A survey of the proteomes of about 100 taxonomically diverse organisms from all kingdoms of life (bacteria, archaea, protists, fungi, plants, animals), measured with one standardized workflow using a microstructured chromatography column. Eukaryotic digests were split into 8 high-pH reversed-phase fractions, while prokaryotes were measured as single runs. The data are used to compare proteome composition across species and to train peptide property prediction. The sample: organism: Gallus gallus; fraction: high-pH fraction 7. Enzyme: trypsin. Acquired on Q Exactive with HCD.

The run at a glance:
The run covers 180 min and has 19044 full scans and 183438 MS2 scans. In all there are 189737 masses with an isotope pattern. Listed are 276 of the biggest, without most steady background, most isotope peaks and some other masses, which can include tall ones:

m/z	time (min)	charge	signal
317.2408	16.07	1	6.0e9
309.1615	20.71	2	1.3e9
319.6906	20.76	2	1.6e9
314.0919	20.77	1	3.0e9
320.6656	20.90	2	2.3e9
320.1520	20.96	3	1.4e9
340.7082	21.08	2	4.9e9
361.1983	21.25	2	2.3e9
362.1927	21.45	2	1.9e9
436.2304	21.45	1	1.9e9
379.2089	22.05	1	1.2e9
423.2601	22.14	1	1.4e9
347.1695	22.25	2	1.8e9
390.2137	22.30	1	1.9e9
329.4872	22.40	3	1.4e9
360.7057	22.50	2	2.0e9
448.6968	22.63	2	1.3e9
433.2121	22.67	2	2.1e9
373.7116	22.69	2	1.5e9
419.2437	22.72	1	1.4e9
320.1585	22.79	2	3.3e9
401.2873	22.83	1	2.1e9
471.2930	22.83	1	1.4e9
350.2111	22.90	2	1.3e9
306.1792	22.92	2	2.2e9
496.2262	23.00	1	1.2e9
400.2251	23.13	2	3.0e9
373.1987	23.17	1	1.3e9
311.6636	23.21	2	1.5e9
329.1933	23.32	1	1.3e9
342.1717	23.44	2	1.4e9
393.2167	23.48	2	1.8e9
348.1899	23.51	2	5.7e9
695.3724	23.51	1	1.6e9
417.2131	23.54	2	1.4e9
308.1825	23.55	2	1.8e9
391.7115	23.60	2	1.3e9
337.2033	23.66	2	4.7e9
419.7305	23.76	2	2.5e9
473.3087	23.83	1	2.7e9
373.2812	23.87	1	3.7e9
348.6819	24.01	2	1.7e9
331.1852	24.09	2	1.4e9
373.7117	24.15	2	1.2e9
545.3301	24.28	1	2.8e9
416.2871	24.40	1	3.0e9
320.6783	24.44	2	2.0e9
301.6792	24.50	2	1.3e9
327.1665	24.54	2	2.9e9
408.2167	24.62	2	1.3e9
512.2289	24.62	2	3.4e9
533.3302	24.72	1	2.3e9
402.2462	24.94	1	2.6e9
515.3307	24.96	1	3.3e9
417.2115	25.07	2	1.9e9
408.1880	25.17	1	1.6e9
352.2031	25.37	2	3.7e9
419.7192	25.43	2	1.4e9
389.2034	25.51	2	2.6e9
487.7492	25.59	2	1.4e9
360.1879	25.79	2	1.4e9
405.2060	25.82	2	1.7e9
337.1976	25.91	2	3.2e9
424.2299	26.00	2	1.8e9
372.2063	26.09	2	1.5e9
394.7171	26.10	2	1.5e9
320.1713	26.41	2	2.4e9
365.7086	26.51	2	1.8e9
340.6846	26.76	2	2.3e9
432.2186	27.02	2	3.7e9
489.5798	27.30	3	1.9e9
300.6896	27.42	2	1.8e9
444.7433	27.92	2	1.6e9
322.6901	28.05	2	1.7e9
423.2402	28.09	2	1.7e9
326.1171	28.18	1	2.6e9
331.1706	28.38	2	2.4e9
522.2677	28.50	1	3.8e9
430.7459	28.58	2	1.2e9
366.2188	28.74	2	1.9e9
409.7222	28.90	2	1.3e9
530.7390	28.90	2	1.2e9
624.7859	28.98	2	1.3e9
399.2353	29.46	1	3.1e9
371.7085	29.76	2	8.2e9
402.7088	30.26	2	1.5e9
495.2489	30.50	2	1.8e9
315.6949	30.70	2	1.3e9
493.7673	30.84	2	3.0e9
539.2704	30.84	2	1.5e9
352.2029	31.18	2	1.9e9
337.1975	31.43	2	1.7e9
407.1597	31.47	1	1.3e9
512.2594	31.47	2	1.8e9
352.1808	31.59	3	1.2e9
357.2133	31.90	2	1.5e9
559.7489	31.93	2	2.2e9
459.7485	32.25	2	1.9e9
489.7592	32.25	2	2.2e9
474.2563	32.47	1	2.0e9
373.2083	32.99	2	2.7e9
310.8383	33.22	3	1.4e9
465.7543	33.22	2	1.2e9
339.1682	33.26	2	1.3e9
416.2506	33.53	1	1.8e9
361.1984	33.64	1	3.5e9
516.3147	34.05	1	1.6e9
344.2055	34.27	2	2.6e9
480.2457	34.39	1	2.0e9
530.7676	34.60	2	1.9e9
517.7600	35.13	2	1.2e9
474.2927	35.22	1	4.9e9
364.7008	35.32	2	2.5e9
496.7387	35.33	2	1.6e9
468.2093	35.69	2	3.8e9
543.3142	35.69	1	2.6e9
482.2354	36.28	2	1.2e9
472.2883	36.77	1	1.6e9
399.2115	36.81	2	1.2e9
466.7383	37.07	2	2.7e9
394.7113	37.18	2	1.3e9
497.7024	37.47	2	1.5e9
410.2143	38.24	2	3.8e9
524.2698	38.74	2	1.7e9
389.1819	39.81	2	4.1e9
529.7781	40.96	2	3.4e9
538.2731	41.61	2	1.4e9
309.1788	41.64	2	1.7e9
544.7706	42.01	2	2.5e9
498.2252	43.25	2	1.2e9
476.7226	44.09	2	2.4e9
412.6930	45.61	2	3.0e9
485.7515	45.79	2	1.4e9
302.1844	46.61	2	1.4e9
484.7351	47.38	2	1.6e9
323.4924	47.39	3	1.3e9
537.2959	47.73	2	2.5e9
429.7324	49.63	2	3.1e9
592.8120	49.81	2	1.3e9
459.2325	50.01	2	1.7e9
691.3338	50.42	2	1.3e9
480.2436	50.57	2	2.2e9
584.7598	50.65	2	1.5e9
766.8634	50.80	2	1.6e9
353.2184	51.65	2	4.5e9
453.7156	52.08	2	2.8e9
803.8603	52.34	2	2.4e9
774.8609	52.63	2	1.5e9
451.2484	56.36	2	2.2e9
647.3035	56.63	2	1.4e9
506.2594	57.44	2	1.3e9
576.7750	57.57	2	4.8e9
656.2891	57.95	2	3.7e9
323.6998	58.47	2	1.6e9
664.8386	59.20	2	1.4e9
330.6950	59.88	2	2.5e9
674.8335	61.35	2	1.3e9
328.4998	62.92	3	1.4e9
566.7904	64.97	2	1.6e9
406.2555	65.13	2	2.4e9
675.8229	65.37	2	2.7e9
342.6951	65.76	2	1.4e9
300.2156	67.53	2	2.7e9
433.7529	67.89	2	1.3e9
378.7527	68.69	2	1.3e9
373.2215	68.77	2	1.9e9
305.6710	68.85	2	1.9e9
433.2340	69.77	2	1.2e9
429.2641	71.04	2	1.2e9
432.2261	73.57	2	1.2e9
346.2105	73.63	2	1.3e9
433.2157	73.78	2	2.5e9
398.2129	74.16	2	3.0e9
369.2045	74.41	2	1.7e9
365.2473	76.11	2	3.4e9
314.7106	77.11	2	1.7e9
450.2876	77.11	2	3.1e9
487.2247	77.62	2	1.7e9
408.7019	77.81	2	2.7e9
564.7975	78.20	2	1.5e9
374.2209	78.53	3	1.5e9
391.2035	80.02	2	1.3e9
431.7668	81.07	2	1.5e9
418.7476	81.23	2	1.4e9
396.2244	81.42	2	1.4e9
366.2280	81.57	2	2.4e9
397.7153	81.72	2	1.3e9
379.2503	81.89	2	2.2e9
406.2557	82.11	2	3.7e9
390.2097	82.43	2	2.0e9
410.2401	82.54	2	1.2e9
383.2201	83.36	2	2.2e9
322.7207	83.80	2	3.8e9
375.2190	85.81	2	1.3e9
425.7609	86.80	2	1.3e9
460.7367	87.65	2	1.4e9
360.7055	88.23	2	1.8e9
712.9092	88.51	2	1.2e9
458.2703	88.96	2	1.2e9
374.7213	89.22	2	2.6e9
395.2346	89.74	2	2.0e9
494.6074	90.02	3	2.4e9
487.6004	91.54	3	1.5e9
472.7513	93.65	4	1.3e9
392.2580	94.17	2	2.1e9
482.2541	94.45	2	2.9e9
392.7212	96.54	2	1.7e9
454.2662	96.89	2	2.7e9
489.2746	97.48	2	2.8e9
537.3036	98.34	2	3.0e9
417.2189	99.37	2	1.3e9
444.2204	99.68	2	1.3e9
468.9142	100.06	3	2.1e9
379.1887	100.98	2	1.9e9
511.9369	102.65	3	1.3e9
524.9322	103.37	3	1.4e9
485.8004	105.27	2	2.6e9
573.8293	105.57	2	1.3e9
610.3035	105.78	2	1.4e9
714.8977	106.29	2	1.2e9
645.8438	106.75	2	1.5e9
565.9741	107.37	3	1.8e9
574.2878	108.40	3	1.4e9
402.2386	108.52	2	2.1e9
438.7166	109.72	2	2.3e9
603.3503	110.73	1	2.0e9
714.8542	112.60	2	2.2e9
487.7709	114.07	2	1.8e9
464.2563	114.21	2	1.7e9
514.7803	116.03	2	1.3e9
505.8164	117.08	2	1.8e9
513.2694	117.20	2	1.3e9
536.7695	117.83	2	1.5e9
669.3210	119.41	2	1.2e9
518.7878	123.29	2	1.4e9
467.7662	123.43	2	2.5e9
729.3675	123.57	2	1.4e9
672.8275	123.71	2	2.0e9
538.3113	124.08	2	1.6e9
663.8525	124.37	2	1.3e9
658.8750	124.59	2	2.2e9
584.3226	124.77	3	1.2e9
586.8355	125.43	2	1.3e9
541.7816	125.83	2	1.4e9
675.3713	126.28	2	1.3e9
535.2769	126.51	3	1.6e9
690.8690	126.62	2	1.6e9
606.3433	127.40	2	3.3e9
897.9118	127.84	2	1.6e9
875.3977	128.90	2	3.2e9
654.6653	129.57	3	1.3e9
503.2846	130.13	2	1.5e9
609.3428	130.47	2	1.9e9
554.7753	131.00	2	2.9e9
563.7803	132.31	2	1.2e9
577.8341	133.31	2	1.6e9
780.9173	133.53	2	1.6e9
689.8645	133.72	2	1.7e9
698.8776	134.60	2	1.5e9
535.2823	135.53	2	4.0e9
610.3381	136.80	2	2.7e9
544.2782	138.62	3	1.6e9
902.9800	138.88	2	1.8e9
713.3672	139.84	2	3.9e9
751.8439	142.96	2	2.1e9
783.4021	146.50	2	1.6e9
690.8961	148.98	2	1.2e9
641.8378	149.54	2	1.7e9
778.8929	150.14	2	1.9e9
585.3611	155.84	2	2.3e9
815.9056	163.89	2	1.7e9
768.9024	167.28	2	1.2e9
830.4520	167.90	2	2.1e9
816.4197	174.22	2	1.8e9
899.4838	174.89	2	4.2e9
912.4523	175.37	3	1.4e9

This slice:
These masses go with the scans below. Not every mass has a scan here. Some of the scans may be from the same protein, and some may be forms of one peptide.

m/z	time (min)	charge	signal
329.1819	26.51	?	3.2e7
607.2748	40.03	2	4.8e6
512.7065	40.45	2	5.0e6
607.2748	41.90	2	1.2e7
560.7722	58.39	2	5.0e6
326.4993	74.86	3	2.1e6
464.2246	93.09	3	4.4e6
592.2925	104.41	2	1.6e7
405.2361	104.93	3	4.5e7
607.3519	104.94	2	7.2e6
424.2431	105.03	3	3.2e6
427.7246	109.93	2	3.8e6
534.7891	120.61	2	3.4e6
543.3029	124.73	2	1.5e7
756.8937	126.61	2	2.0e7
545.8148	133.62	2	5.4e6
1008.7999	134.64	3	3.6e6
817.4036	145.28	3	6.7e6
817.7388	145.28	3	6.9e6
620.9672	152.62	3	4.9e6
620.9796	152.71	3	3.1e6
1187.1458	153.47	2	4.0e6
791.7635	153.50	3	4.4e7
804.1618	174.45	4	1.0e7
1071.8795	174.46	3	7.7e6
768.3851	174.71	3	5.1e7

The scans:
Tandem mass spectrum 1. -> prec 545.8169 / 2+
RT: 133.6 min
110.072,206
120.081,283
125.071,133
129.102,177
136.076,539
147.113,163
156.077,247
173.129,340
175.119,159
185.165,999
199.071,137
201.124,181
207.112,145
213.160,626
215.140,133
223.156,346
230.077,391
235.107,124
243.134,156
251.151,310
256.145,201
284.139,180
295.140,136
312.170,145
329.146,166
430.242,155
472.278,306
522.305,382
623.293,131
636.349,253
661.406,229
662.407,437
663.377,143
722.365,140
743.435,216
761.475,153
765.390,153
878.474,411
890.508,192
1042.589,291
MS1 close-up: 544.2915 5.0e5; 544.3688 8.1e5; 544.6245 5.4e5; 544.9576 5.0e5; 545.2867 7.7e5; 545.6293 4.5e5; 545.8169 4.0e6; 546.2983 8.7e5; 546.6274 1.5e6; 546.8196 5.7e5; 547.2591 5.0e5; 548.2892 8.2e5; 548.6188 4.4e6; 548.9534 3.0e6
Sequence: LVLENPLGVH
Probability correct: 0.99
Source protein: Terminal uridylyl transferase 4 (ZCCHC11, A0A8V1A0M0)
Fragment ions:
110.072: imm H
156.077: y1
185.165: a2
213.160: b2
312.170: y3
522.305: y5
636.349: y6
765.390: y7
878.474: y8

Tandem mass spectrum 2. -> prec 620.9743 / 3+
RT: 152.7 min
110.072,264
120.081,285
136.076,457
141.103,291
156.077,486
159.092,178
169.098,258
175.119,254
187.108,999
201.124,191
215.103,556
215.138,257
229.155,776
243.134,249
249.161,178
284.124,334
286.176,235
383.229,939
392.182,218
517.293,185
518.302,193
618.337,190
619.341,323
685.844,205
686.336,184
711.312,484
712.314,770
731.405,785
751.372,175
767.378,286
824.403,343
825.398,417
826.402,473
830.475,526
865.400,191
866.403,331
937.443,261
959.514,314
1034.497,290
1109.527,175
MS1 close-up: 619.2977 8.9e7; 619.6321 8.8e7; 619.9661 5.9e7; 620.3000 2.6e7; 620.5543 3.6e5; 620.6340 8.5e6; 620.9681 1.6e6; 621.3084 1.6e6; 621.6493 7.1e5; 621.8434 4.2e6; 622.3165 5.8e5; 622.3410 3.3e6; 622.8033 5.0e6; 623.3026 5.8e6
Sequence: DVIYDIASQAHIHLEH
Probability correct: 0.55
Source protein: NADH dehydrogenase (ubiquinone) complex I, assembly factor 6 (NDUFAF6, A0A1D5PQC5), if the peptide is right
Fragment ions:
110.072: imm H
136.076: imm Y
156.077: y1
187.108: a2
215.103: b2
392.182: internal-IYD
685.844: y12^2
767.378: y13^2

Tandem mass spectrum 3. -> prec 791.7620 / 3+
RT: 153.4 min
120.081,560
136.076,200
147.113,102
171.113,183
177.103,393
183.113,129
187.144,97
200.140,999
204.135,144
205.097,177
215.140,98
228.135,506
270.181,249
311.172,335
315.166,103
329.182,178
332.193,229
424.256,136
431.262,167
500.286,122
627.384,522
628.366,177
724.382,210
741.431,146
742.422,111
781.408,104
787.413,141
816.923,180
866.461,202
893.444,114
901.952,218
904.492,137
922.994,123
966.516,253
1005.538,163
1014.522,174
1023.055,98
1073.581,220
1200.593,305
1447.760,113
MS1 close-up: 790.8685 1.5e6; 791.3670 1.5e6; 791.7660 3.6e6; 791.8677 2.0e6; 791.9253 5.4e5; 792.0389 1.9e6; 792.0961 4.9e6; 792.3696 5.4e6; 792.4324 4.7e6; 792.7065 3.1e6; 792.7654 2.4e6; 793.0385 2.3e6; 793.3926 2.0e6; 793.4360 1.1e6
Sequence: NITLSLVANPSHLEAADPVVQGK
Probability correct: 0.99
Source protein: 2-oxoglutarate dehydrogenase complex component E1 (OGDH, A0A8V0Z707)
Fragment ions:
147.113: y1
171.113: internal-VA
187.144: internal-IT-CO
200.140: a2
204.135: y2
215.140: internal-IT
228.135: b2
311.172: b3-H2O
315.166: y3-NH3
329.182: b3
332.193: y3
424.256: b4-H2O
431.262: y4
627.384: y6
724.382: y14^2
781.408: y15^2
816.923: y16^2
866.461: y17^2
922.994: y18^2
966.516: y19^2
1023.055: y20^2
1073.581: y21^2
1447.760: y14

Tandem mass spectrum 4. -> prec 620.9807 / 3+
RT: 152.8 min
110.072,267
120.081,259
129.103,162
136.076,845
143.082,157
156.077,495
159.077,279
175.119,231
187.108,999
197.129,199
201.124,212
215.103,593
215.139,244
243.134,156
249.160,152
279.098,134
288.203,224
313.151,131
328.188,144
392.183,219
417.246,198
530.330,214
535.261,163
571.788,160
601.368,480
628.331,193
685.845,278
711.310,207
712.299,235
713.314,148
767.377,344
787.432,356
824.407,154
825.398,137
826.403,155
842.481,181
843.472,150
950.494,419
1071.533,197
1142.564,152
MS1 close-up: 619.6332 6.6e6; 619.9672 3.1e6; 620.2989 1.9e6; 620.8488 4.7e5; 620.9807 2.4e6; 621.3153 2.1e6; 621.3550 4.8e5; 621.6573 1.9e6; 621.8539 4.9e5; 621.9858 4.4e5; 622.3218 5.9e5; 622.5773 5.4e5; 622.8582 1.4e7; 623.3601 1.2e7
Sequence: DVIYDIASQAHIHLEH
Probability correct: 0.99
Source protein: NADH dehydrogenase (ubiquinone) complex I, assembly factor 6 (NDUFAF6, A0A1D5PQC5)
Fragment ions:
110.072: imm H
136.076: imm Y
156.077: y1
159.077: internal-AS
187.108: a2
215.103: b2
215.139: internal-LE-CO
243.134: internal-LE
279.098: internal-YD
328.188: b3
392.183: internal-IYD
535.261: y4
571.788: y10^2
628.331: y11^2
685.845: y12^2
767.377: y13^2
1071.533: y9
1142.564: y10

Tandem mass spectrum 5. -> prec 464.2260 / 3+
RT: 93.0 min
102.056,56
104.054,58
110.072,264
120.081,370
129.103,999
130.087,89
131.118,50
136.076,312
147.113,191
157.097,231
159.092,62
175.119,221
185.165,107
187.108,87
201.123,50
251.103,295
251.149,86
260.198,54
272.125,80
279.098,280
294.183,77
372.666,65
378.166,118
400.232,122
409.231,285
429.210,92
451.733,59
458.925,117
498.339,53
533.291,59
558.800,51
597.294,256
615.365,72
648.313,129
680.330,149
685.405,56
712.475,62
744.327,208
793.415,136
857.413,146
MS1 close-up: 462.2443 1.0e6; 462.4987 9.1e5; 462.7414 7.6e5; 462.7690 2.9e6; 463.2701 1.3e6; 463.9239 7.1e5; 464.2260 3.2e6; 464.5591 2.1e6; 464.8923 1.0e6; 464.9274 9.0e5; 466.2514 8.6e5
Sequence: GVDYVIM(+15.99)GMPHR
Probability correct: 0.95
Source protein: 2-oxoglutarate dehydrogenase complex component E1 (OGDH, A0A8V0Z707)
Fragment ions:
104.054: imm M
110.072: imm H
129.103: a2
136.076: imm Y
157.097: b2
175.119: y1
251.103: internal-DY-CO
272.125: b3
279.098: internal-DY
372.666: y6^2
378.166: internal-VDY
409.231: y3
429.210: y7^2
597.294: y5
680.330: y6-CH4SO
744.327: y6
793.415: y7-CH4SO
857.413: y7

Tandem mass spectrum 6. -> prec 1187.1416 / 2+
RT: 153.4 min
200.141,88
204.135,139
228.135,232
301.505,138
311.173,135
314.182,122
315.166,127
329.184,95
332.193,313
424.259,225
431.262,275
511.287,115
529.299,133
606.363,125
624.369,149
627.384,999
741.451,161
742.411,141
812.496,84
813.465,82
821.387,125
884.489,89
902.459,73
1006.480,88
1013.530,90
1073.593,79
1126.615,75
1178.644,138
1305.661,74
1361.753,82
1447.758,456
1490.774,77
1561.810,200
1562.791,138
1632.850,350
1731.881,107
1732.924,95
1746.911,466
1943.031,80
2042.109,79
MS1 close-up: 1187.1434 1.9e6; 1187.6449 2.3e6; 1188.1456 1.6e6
The same neutral mass as scan 3, at another charge and at about the same time. Recurring here: scan 3's b2, b3, y2, y3, y4, y6, y14 and y21^2.
Sequence: NITLSLVANPSHLEAADPVVQGK
Probability correct: 0.99
Source protein: 2-oxoglutarate dehydrogenase complex component E1 (OGDH, A0A8V0Z707)
Fragment ions:
200.141: a2
204.135: y2
228.135: b2
311.173: b3-H2O
314.182: y3-H2O
315.166: y3-NH3
329.184: b3
332.193: y3
424.259: b4-H2O
431.262: y4
511.287: b5-H2O
529.299: b5
624.369: b6-H2O
627.384: y6
741.451: b7
742.411: y7
812.496: b8
884.489: y9
1013.530: y10
1073.593: y21^2
1126.615: y11
1178.644: p-NH3^2
1447.758: y14
1561.810: y15
1632.850: y16
1746.911: b17
1943.031: b19
2042.109: b20

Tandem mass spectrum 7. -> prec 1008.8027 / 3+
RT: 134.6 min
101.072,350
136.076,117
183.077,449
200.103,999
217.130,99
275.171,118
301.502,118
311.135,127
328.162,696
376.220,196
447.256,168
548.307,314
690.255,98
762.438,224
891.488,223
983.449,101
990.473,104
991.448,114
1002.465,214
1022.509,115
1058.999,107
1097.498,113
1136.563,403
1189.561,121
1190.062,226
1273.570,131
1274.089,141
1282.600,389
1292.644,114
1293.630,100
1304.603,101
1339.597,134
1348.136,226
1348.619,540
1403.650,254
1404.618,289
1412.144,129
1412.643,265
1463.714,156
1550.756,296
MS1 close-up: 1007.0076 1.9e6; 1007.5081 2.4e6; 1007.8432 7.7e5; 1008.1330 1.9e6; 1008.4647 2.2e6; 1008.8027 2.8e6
Sequence: AQQMGENFLGC(+57.02)HVSGNGVNMETLTATQK picked at isotope +2
Probability correct: 0.99
Source protein: Terminal uridylyl transferase 4 (ZCCHC11, A0A8V1A0M0)
Fragment ions:
101.072: imm Q
183.077: b2-NH3
200.103: b2
275.171: y2
311.135: b3-NH3
328.162: b3
376.220: y3
447.256: y4
548.307: y5
762.438: y7
891.488: y8
1002.465: y19^2
1022.509: y9
1058.999: y20^2
1136.563: y10
1189.561: y22^2
1190.062: y22^2+i
1274.089: y24-NH3^2
1282.600: y24^2
1292.644: y12
1339.597: y25-NH3^2
1348.136: y25^2
1403.650: y26-NH3^2
1412.144: y26^2
1412.643: y26^2+i
1463.714: y14
1550.756: y15

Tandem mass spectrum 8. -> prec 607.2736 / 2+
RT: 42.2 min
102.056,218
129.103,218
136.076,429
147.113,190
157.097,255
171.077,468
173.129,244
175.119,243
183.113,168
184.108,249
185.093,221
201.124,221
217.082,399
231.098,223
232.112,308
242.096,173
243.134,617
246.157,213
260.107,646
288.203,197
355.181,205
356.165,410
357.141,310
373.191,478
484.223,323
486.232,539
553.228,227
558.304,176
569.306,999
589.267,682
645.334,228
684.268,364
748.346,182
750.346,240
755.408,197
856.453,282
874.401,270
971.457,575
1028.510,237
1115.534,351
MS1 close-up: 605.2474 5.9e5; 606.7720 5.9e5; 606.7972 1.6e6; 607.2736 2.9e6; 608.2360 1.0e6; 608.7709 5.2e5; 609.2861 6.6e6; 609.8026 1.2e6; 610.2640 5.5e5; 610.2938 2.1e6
Sequence: VTETVMN(+0.98)GSM(+15.99)K
Probability correct: 0.60
Source protein: Serine/threonine-protein phosphatase 6 regulatory subunit 3 (PPP6R3, Q5F471), if the peptide is right
Fragment ions:
102.056: imm E
129.103: y1-H2O
147.113: y1
173.129: a2
183.113: b2-H2O
201.124: b2
553.228: y5
684.268: y6

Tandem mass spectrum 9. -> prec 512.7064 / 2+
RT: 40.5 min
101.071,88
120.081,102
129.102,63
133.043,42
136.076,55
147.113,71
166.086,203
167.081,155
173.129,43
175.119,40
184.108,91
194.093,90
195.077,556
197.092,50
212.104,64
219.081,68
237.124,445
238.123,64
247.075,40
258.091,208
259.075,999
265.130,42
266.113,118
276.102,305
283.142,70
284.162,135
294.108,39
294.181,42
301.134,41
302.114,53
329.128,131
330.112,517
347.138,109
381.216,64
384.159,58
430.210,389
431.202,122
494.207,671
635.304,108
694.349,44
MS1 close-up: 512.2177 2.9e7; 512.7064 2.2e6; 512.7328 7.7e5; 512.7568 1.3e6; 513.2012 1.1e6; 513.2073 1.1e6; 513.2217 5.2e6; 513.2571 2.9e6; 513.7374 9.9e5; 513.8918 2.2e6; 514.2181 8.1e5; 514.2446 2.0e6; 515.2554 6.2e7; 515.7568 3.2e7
Sequence: NDC(+57.02)PEDFK
Probability correct: 0.90
Source protein: Terminal uridylyl transferase 4 (ZCCHC11, A0A8V1A0M0)
Fragment ions:
120.081: imm F
129.102: y1-H2O
133.043: imm C(cam)
147.113: y1
294.181: y2
635.304: y5

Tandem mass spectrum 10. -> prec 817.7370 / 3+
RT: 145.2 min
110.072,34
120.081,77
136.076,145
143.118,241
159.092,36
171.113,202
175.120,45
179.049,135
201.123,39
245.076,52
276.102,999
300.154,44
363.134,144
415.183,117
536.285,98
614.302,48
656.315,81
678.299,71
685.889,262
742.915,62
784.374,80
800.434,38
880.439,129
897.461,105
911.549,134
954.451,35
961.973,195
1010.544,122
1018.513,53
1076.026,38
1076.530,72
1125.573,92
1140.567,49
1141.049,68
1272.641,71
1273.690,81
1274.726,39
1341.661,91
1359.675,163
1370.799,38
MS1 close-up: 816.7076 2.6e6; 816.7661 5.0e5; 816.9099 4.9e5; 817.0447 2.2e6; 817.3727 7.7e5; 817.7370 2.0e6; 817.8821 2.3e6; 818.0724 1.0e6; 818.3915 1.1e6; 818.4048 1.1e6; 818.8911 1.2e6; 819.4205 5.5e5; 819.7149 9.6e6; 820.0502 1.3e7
Sequence: AVEDIYC(+57.02)DNPPHQPVAVALWR picked at isotope +1
Probability correct: 0.99
Source protein: NADH dehydrogenase (ubiquinone) complex I, assembly factor 6 (NDUFAF6, A0A1D5PQC5)
Fragment ions:
110.072: imm H
136.076: imm Y
143.118: a2
159.092: imm W
171.113: b2
175.120: y1
300.154: b3
415.183: b4
685.889: y12^2
742.915: y13^2
880.439: y15^2
911.549: y8
961.973: y16^2
1018.513: y17^2
1076.026: y18^2
1076.530: y18^2+i

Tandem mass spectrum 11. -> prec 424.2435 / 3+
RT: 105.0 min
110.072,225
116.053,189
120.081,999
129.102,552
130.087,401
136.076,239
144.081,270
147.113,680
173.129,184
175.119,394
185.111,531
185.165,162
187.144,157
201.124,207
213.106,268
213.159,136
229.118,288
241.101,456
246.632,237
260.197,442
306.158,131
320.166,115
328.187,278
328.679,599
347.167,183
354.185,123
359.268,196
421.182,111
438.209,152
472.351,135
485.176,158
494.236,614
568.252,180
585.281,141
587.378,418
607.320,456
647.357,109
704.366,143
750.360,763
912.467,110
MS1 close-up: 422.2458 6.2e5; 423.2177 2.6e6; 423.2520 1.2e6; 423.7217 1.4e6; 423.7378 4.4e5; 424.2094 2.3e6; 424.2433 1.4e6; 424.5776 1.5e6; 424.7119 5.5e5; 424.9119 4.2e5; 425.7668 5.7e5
Sequence: (+57.02)-KHDFVDLVIK
Probability correct: 0.40
Lower-ranked matches: K(+57.02)HDFVDLVIK, probability 0.20; KH(+57.02)DFVDLVIK, probability 0.15
Same sequence; the site is what is uncertain.
Source protein: Serine/threonine-protein phosphatase 6 regulatory subunit 3 (PPP6R3, Q5F471), if the peptide is right
Fragment ions (top candidate):
110.072: imm H
120.081: imm F
129.102: y1-H2O
130.087: y1-NH3
147.113: y1
260.197: y2
306.158: b2-NH3
328.187: internal-VDL
359.268: y3
421.182: b3-NH3
438.209: b3
472.351: y4
568.252: b4-NH3
585.281: b4
587.378: y5
912.467: b7

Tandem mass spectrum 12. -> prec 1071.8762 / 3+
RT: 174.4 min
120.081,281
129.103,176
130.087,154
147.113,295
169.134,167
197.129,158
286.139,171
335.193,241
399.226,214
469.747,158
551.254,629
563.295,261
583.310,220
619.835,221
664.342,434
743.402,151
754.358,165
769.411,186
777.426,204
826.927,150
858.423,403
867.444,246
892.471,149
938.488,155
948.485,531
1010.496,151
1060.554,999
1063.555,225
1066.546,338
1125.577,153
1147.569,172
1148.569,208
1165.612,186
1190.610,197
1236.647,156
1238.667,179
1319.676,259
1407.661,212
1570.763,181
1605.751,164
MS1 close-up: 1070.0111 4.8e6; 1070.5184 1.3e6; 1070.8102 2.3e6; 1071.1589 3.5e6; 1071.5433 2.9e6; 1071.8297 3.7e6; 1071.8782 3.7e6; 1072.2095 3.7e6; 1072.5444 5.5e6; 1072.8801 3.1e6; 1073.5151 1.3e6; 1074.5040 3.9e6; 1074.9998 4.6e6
Sequence: GHHVAQLDPLGILDADLDSSVPADIITSTDK
Probability correct: 0.90
Source protein: 2-oxoglutarate dehydrogenase complex component E1 (OGDH, A0A8V0Z707)
Fragment ions:
129.103: y1-H2O
130.087: y1-NH3
147.113: y1
399.226: internal-GILD
563.295: b11^2
619.835: b12^2
743.402: b7
769.411: b15^2
777.426: y7
826.927: b16^2
858.423: b8
892.471: y8
1060.554: y10
1125.577: b11
1238.667: b12

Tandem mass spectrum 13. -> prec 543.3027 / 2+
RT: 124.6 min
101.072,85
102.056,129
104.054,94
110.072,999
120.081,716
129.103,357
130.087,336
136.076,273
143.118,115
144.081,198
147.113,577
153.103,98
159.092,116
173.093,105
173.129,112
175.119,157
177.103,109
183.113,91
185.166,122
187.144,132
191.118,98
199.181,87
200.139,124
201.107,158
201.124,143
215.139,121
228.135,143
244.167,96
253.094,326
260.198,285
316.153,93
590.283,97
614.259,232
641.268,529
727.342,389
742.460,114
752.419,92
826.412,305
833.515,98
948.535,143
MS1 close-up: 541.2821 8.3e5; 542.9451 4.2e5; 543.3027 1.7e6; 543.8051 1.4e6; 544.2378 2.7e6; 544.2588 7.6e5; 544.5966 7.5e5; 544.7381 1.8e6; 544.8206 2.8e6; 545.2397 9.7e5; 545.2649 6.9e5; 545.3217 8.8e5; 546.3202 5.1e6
Sequence: HDFVDLVIK
Probability correct: 0.99
Source protein: Serine/threonine-protein phosphatase 6 regulatory subunit 3 (PPP6R3, Q5F471)
Fragment ions:
110.072: imm H
120.081: imm F
129.103: y1-H2O
130.087: y1-NH3
147.113: y1
253.094: b2
260.198: y2
614.259: b5
727.342: b6
826.412: b7
833.515: y7
948.535: y8

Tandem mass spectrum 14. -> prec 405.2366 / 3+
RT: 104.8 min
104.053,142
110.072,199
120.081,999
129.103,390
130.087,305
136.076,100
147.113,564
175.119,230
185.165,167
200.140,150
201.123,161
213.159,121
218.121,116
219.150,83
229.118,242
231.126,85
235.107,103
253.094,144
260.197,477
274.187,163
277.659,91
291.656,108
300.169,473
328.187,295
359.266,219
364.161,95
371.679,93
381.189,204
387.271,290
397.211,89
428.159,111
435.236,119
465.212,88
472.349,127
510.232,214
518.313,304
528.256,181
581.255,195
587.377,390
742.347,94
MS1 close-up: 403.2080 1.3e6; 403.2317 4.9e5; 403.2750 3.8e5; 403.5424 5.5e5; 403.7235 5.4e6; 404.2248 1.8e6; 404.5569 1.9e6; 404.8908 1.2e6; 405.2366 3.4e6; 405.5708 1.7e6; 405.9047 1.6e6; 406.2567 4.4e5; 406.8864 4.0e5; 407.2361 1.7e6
Compared with scan 13, the neutral mass is about 128.10 Da heavier. The peaks in common include that scan's y1 and y2. Shifted by that mass: scan 13's b2 to 381.189 (b3 here), b5 to 742.347 (b6 here).
Sequence: KHDFVDLVIK
Probability correct: 0.99
Source protein: Serine/threonine-protein phosphatase 6 regulatory subunit 3 (PPP6R3, Q5F471)
Fragment ions:
110.072: imm H
120.081: imm F
129.103: y1-H2O
130.087: y1-NH3
147.113: y1
185.165: internal-LV-CO
201.123: internal-DL-CO
213.159: internal-LV
229.118: internal-DL
253.094: internal-HD
260.197: y2
328.187: internal-VDL
359.266: y3
364.161: b3-NH3
371.679: b6^2
381.189: b3
472.349: y4
528.256: b4
587.377: y5
742.347: b6

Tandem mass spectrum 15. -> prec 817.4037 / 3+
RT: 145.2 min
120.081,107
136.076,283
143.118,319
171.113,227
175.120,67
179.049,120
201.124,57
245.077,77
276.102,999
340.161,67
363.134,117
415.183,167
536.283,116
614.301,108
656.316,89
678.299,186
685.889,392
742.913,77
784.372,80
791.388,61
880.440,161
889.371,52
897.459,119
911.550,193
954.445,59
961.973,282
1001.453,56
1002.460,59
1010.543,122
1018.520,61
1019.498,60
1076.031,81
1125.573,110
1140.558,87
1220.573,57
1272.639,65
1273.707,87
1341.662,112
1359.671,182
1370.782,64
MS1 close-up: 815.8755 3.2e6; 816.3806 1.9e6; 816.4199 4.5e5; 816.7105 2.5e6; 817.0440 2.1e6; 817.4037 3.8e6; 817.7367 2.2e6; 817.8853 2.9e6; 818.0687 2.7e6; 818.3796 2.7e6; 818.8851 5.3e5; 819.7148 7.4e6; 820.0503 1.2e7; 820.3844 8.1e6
Sequence: AVEDIYC(+57.02)DNPPHQPVAVALWR
Probability correct: 0.99
Source protein: NADH dehydrogenase (ubiquinone) complex I, assembly factor 6 (NDUFAF6, A0A1D5PQC5)
Fragment ions:
136.076: imm Y
143.118: a2
171.113: b2
175.120: y1
245.077: internal-ED
415.183: b4
685.889: y12^2
742.913: y13^2
880.440: y15^2
911.550: y8
961.973: y16^2
1018.520: y17^2
1076.031: y18^2
1140.558: y19^2
1273.707: y11
1370.782: y12

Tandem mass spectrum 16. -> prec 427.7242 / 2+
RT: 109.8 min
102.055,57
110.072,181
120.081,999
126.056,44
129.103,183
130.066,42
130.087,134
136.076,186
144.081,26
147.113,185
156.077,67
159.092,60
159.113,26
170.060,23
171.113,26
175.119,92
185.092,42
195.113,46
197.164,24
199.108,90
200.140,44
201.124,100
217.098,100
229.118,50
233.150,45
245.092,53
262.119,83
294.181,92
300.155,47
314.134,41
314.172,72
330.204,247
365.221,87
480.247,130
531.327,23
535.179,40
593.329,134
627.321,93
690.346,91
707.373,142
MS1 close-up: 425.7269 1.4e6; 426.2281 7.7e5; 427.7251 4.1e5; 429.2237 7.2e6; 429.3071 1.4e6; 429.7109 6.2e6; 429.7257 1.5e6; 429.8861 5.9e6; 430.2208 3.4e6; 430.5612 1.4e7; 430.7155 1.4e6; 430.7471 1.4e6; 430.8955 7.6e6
Sequence: FNLDAFK
Probability correct: 0.85
Lower-ranked matches: FNIDAFK, probability 0.15
Mass alone cannot separate the I and L versions.
Source protein: 2-oxoglutarate dehydrogenase complex component E1 (OGDH, A0A8V0Z707)
Fragment ions (top candidate):
120.081: imm F
129.103: y1-H2O
130.087: y1-NH3
147.113: y1
201.124: internal-LD-CO
229.118: internal-LD
245.092: b2-NH3
262.119: b2
294.181: y2
300.155: internal-LDA
365.221: y3
480.247: y4
593.329: y5
690.346: y6-NH3
707.373: y6

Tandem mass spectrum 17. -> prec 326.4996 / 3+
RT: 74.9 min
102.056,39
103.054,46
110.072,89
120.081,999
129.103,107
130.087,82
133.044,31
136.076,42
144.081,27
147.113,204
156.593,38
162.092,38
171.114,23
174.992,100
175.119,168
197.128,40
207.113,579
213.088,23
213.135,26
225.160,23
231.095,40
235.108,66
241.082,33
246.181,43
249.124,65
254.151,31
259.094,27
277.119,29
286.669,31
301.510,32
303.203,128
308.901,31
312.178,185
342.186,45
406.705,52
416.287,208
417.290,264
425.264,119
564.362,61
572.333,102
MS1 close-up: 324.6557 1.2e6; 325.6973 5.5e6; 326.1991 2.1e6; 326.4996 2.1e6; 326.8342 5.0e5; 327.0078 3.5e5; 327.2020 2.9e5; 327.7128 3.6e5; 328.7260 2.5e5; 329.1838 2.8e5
Sequence: FEEFLHR
Probability correct: 0.98
Source protein: 2-oxoglutarate dehydrogenase complex component E1 (OGDH, A0A8V0Z707)
Fragment ions:
102.056: imm E
110.072: imm H
120.081: imm F
156.593: y2^2
175.119: y1
213.135: y3^2
241.082: internal-EE-H2O
249.124: a2
259.094: internal-EE
277.119: b2
286.669: y4^2
312.178: y2
342.186: y5-H2O^2
406.705: y6-H2O^2
425.264: y3
572.333: y4

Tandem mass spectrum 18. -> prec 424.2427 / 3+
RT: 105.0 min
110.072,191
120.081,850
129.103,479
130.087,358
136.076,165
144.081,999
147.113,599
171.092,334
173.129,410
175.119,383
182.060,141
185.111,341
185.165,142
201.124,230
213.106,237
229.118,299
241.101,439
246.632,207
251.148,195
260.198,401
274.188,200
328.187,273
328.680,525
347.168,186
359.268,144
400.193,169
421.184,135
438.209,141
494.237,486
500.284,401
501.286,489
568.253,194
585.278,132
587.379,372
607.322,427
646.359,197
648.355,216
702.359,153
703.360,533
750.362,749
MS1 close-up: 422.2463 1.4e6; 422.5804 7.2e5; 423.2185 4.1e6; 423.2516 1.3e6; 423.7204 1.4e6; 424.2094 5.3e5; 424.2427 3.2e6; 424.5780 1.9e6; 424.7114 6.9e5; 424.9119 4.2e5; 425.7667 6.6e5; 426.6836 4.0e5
Sequence: K(+57.02)HDFVDLVIK
Probability correct: 0.30
Lower-ranked matches: (+57.02)-KHDFVDLVIK, probability 0.20; KH(+57.02)DFVDLVIK, probability 0.20
Same sequence; the site is what is uncertain.
Source protein: Serine/threonine-protein phosphatase 6 regulatory subunit 3 (PPP6R3, Q5F471), if the peptide is right
Fragment ions (top candidate):
110.072: imm H
120.081: imm F
129.103: y1-H2O
130.087: y1-NH3
147.113: y1
260.198: y2
328.187: internal-VDL
359.268: y3
400.193: b6^2
421.184: b3-NH3
438.209: b3
568.253: b4-NH3
585.278: b4
587.379: y5

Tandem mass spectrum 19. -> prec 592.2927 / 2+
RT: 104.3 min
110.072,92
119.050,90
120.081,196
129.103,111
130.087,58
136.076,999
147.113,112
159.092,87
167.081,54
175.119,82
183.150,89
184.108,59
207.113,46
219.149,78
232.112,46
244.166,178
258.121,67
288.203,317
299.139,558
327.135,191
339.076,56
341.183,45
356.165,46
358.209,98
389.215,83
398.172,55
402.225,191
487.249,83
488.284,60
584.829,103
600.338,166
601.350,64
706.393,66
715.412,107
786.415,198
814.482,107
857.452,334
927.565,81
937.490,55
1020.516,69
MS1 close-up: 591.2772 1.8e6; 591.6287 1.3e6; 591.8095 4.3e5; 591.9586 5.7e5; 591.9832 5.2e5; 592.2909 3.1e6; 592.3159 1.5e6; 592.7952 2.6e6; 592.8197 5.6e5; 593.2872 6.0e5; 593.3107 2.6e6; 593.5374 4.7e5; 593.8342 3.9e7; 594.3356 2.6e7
Sequence: YYAWLENPK
Probability correct: 0.99
Source protein: 2-oxoglutarate dehydrogenase complex component E1 (OGDH, A0A8V0Z707)
Fragment ions:
129.103: y1-H2O
130.087: y1-NH3
136.076: imm Y
147.113: y1
159.092: imm W
244.166: y2
299.139: a2
327.135: b2
341.183: y3-NH3
358.209: y3
398.172: b3
487.249: y4
600.338: y5
786.415: y6
857.452: y7
1020.516: y8

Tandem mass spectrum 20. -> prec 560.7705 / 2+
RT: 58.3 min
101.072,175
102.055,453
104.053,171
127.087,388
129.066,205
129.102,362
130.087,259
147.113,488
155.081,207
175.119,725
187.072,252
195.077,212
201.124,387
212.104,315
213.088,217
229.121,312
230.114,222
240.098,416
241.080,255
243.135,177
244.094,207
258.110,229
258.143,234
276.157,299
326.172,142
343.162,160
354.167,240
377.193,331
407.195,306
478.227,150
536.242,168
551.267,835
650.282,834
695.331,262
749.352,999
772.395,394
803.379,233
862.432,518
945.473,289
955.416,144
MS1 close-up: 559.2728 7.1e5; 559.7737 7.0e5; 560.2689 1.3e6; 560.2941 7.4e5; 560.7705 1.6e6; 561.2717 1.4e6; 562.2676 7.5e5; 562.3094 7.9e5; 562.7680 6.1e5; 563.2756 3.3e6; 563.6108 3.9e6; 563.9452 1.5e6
Sequence: QEIVNEMEK picked at isotope +1
Probability correct: 0.99
Source protein: Terminal uridylyl transferase 4 (ZCCHC11, A0A8V1A0M0)
Fragment ions:
101.072: a1
102.055: imm E
104.053: imm M
129.102: y1-H2O
130.087: y1-NH3
147.113: y1
230.114: a2
240.098: b2-H2O
241.080: b2-NH3
243.135: internal-EI
244.094: internal-NE
258.110: b2
258.143: y2-H2O
276.157: y2
343.162: internal-VNE
354.167: b3-NH3
407.195: y3
536.242: y4
551.267: p-H2O^2
650.282: y5
695.331: b6-H2O
749.352: y6
862.432: y7
955.416: b8-H2O

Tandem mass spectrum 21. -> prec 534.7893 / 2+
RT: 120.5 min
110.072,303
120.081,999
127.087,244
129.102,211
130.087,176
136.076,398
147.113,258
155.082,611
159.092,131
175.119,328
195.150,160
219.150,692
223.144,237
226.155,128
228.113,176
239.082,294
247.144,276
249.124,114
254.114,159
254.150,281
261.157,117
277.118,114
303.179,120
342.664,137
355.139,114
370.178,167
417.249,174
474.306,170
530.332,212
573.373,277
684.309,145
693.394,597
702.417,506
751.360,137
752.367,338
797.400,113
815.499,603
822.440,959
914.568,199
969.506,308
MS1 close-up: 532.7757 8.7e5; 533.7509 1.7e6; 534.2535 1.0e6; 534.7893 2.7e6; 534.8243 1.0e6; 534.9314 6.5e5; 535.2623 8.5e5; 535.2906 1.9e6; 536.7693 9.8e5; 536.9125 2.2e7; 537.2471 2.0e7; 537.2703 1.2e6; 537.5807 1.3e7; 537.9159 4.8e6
Sequence: VFEYILER
Probability correct: 0.99
Source protein: Terminal uridylyl transferase 4 (ZCCHC11, A0A8V1A0M0)
Fragment ions:
120.081: imm F
136.076: imm Y
175.119: y1
219.150: a2
247.144: b2
249.124: internal-FE-CO
277.118: internal-FE
417.249: y3
530.332: y4
693.394: y5
822.440: y6
969.506: y7

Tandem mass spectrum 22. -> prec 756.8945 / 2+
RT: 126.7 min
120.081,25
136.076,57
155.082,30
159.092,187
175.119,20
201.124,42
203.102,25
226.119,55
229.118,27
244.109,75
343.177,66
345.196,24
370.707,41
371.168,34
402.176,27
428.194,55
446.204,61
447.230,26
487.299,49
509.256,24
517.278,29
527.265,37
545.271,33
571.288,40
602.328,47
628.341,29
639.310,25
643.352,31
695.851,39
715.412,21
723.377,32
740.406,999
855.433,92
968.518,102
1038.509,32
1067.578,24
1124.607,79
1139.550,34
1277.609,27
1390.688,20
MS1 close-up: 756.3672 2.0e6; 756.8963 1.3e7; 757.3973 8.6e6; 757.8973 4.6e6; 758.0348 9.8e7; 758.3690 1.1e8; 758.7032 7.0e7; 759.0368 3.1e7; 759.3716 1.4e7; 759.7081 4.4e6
Sequence: TTWGVLDPPVGNTR
Probability correct: 0.99
Source protein: Serine/threonine-protein phosphatase 6 regulatory subunit 3 (PPP6R3, Q5F471)
Fragment ions:
159.092: imm W
175.119: y1
201.124: internal-LD-CO
203.102: b2
229.118: internal-LD
244.109: internal-WG
343.177: internal-WGV
370.707: y7^2
371.168: b3-H2O
428.194: b4-H2O
446.204: b4
447.230: y4
517.278: a5
527.265: b5-H2O
545.271: b5
643.352: y6
723.377: y7-NH3
740.406: y7
855.433: y8
968.518: y9
1067.578: y10
1124.607: y11

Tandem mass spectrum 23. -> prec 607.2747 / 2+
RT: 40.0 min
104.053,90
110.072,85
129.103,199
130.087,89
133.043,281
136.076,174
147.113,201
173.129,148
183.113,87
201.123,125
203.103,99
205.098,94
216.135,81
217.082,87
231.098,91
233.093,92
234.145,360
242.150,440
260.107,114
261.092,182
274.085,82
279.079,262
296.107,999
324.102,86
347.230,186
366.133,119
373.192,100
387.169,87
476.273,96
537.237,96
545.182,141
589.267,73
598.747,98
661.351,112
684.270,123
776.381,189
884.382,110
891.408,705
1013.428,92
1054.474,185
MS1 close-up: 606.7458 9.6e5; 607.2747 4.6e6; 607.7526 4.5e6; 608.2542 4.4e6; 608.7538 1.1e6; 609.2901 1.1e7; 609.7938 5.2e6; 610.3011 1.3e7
Sequence: VTETVM(+15.99)N(+0.98)GSMK
Probability correct: 0.90
Source protein: Serine/threonine-protein phosphatase 6 regulatory subunit 3 (PPP6R3, Q5F471)
Fragment ions:
104.053: imm M
129.103: y1-H2O
130.087: y1-NH3
147.113: y1
173.129: a2
183.113: b2-H2O
201.123: b2
537.237: y5
684.270: y6
884.382: y8
1013.428: y9

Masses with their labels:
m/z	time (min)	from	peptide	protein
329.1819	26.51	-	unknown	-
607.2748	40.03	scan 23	VTETVM(+15.99)N(+0.98)GSMK	PPP6R3
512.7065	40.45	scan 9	NDC(+57.02)PEDFK	ZCCHC11
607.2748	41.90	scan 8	VTETVMN(+0.98)GSM(+15.99)K (uncertain)	PPP6R3, if the peptide is right
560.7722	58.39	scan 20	QEIVNEMEK picked at isotope +1	ZCCHC11
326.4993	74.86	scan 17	FEEFLHR	OGDH
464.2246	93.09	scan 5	GVDYVIM(+15.99)GMPHR	OGDH
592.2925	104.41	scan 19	YYAWLENPK	OGDH
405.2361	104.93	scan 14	KHDFVDLVIK	PPP6R3
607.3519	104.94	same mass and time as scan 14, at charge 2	KHDFVDLVIK	PPP6R3
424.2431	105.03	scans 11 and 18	(+57.02)-KHDFVDLVIK (only a guess)	PPP6R3, if the peptide is right
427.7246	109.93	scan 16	FNLDAFK	OGDH
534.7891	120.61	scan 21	VFEYILER	ZCCHC11
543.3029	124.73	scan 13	HDFVDLVIK	PPP6R3
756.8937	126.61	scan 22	TTWGVLDPPVGNTR	PPP6R3
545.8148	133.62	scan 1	LVLENPLGVH	ZCCHC11
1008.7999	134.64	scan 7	AQQMGENFLGC(+57.02)HVSGNGVNMETLTATQK picked at isotope +2	ZCCHC11
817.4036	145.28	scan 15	AVEDIYC(+57.02)DNPPHQPVAVALWR	NDUFAF6
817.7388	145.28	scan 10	AVEDIYC(+57.02)DNPPHQPVAVALWR picked at isotope +1	NDUFAF6
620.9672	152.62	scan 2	DVIYDIASQAHIHLEH (uncertain)	NDUFAF6, if the peptide is right
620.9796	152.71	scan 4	DVIYDIASQAHIHLEH	NDUFAF6
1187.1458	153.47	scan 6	NITLSLVANPSHLEAADPVVQGK	OGDH
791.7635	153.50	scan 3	NITLSLVANPSHLEAADPVVQGK	OGDH
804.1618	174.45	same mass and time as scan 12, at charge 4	GHHVAQLDPLGILDADLDSSVPADIITSTDK	OGDH
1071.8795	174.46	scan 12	GHHVAQLDPLGILDADLDSSVPADIITSTDK	OGDH
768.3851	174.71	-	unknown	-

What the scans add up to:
- Scans 1, 7, 9, 20 and 21: 5 peptides of Terminal uridylyl transferase 4 (ZCCHC11, A0A8V1A0M0). These scans cover residues 119-146, 149-158, 325-333, 643-650 and 890-897 of its 1637 residues.
- Scans 3, 5, 6, 12, 16, 17 and 19: 6 peptides of 2-oxoglutarate dehydrogenase complex component E1 (OGDH, A0A8V0Z707). These scans cover residues 62-70, 140-170, 278-284, 315-326, 379-401 and 1026-1032 of its 1035 residues.
- Scans 4, 10 and 15: 2 peptides of NADH dehydrogenase (ubiquinone) complex I, assembly factor 6 (NDUFAF6, A0A1D5PQC5). These scans cover residues 112-132 and 249-264 of its 325 residues. Scan 2 may belong here too.
- Scans 13, 14, 22 and 23: 4 peptides of Serine/threonine-protein phosphatase 6 regulatory subunit 3 (PPP6R3, Q5F471). These scans cover residues 146-155, 331-344 and 788-798 of its 873 residues. Scans 8, 11 and 18 may belong here too.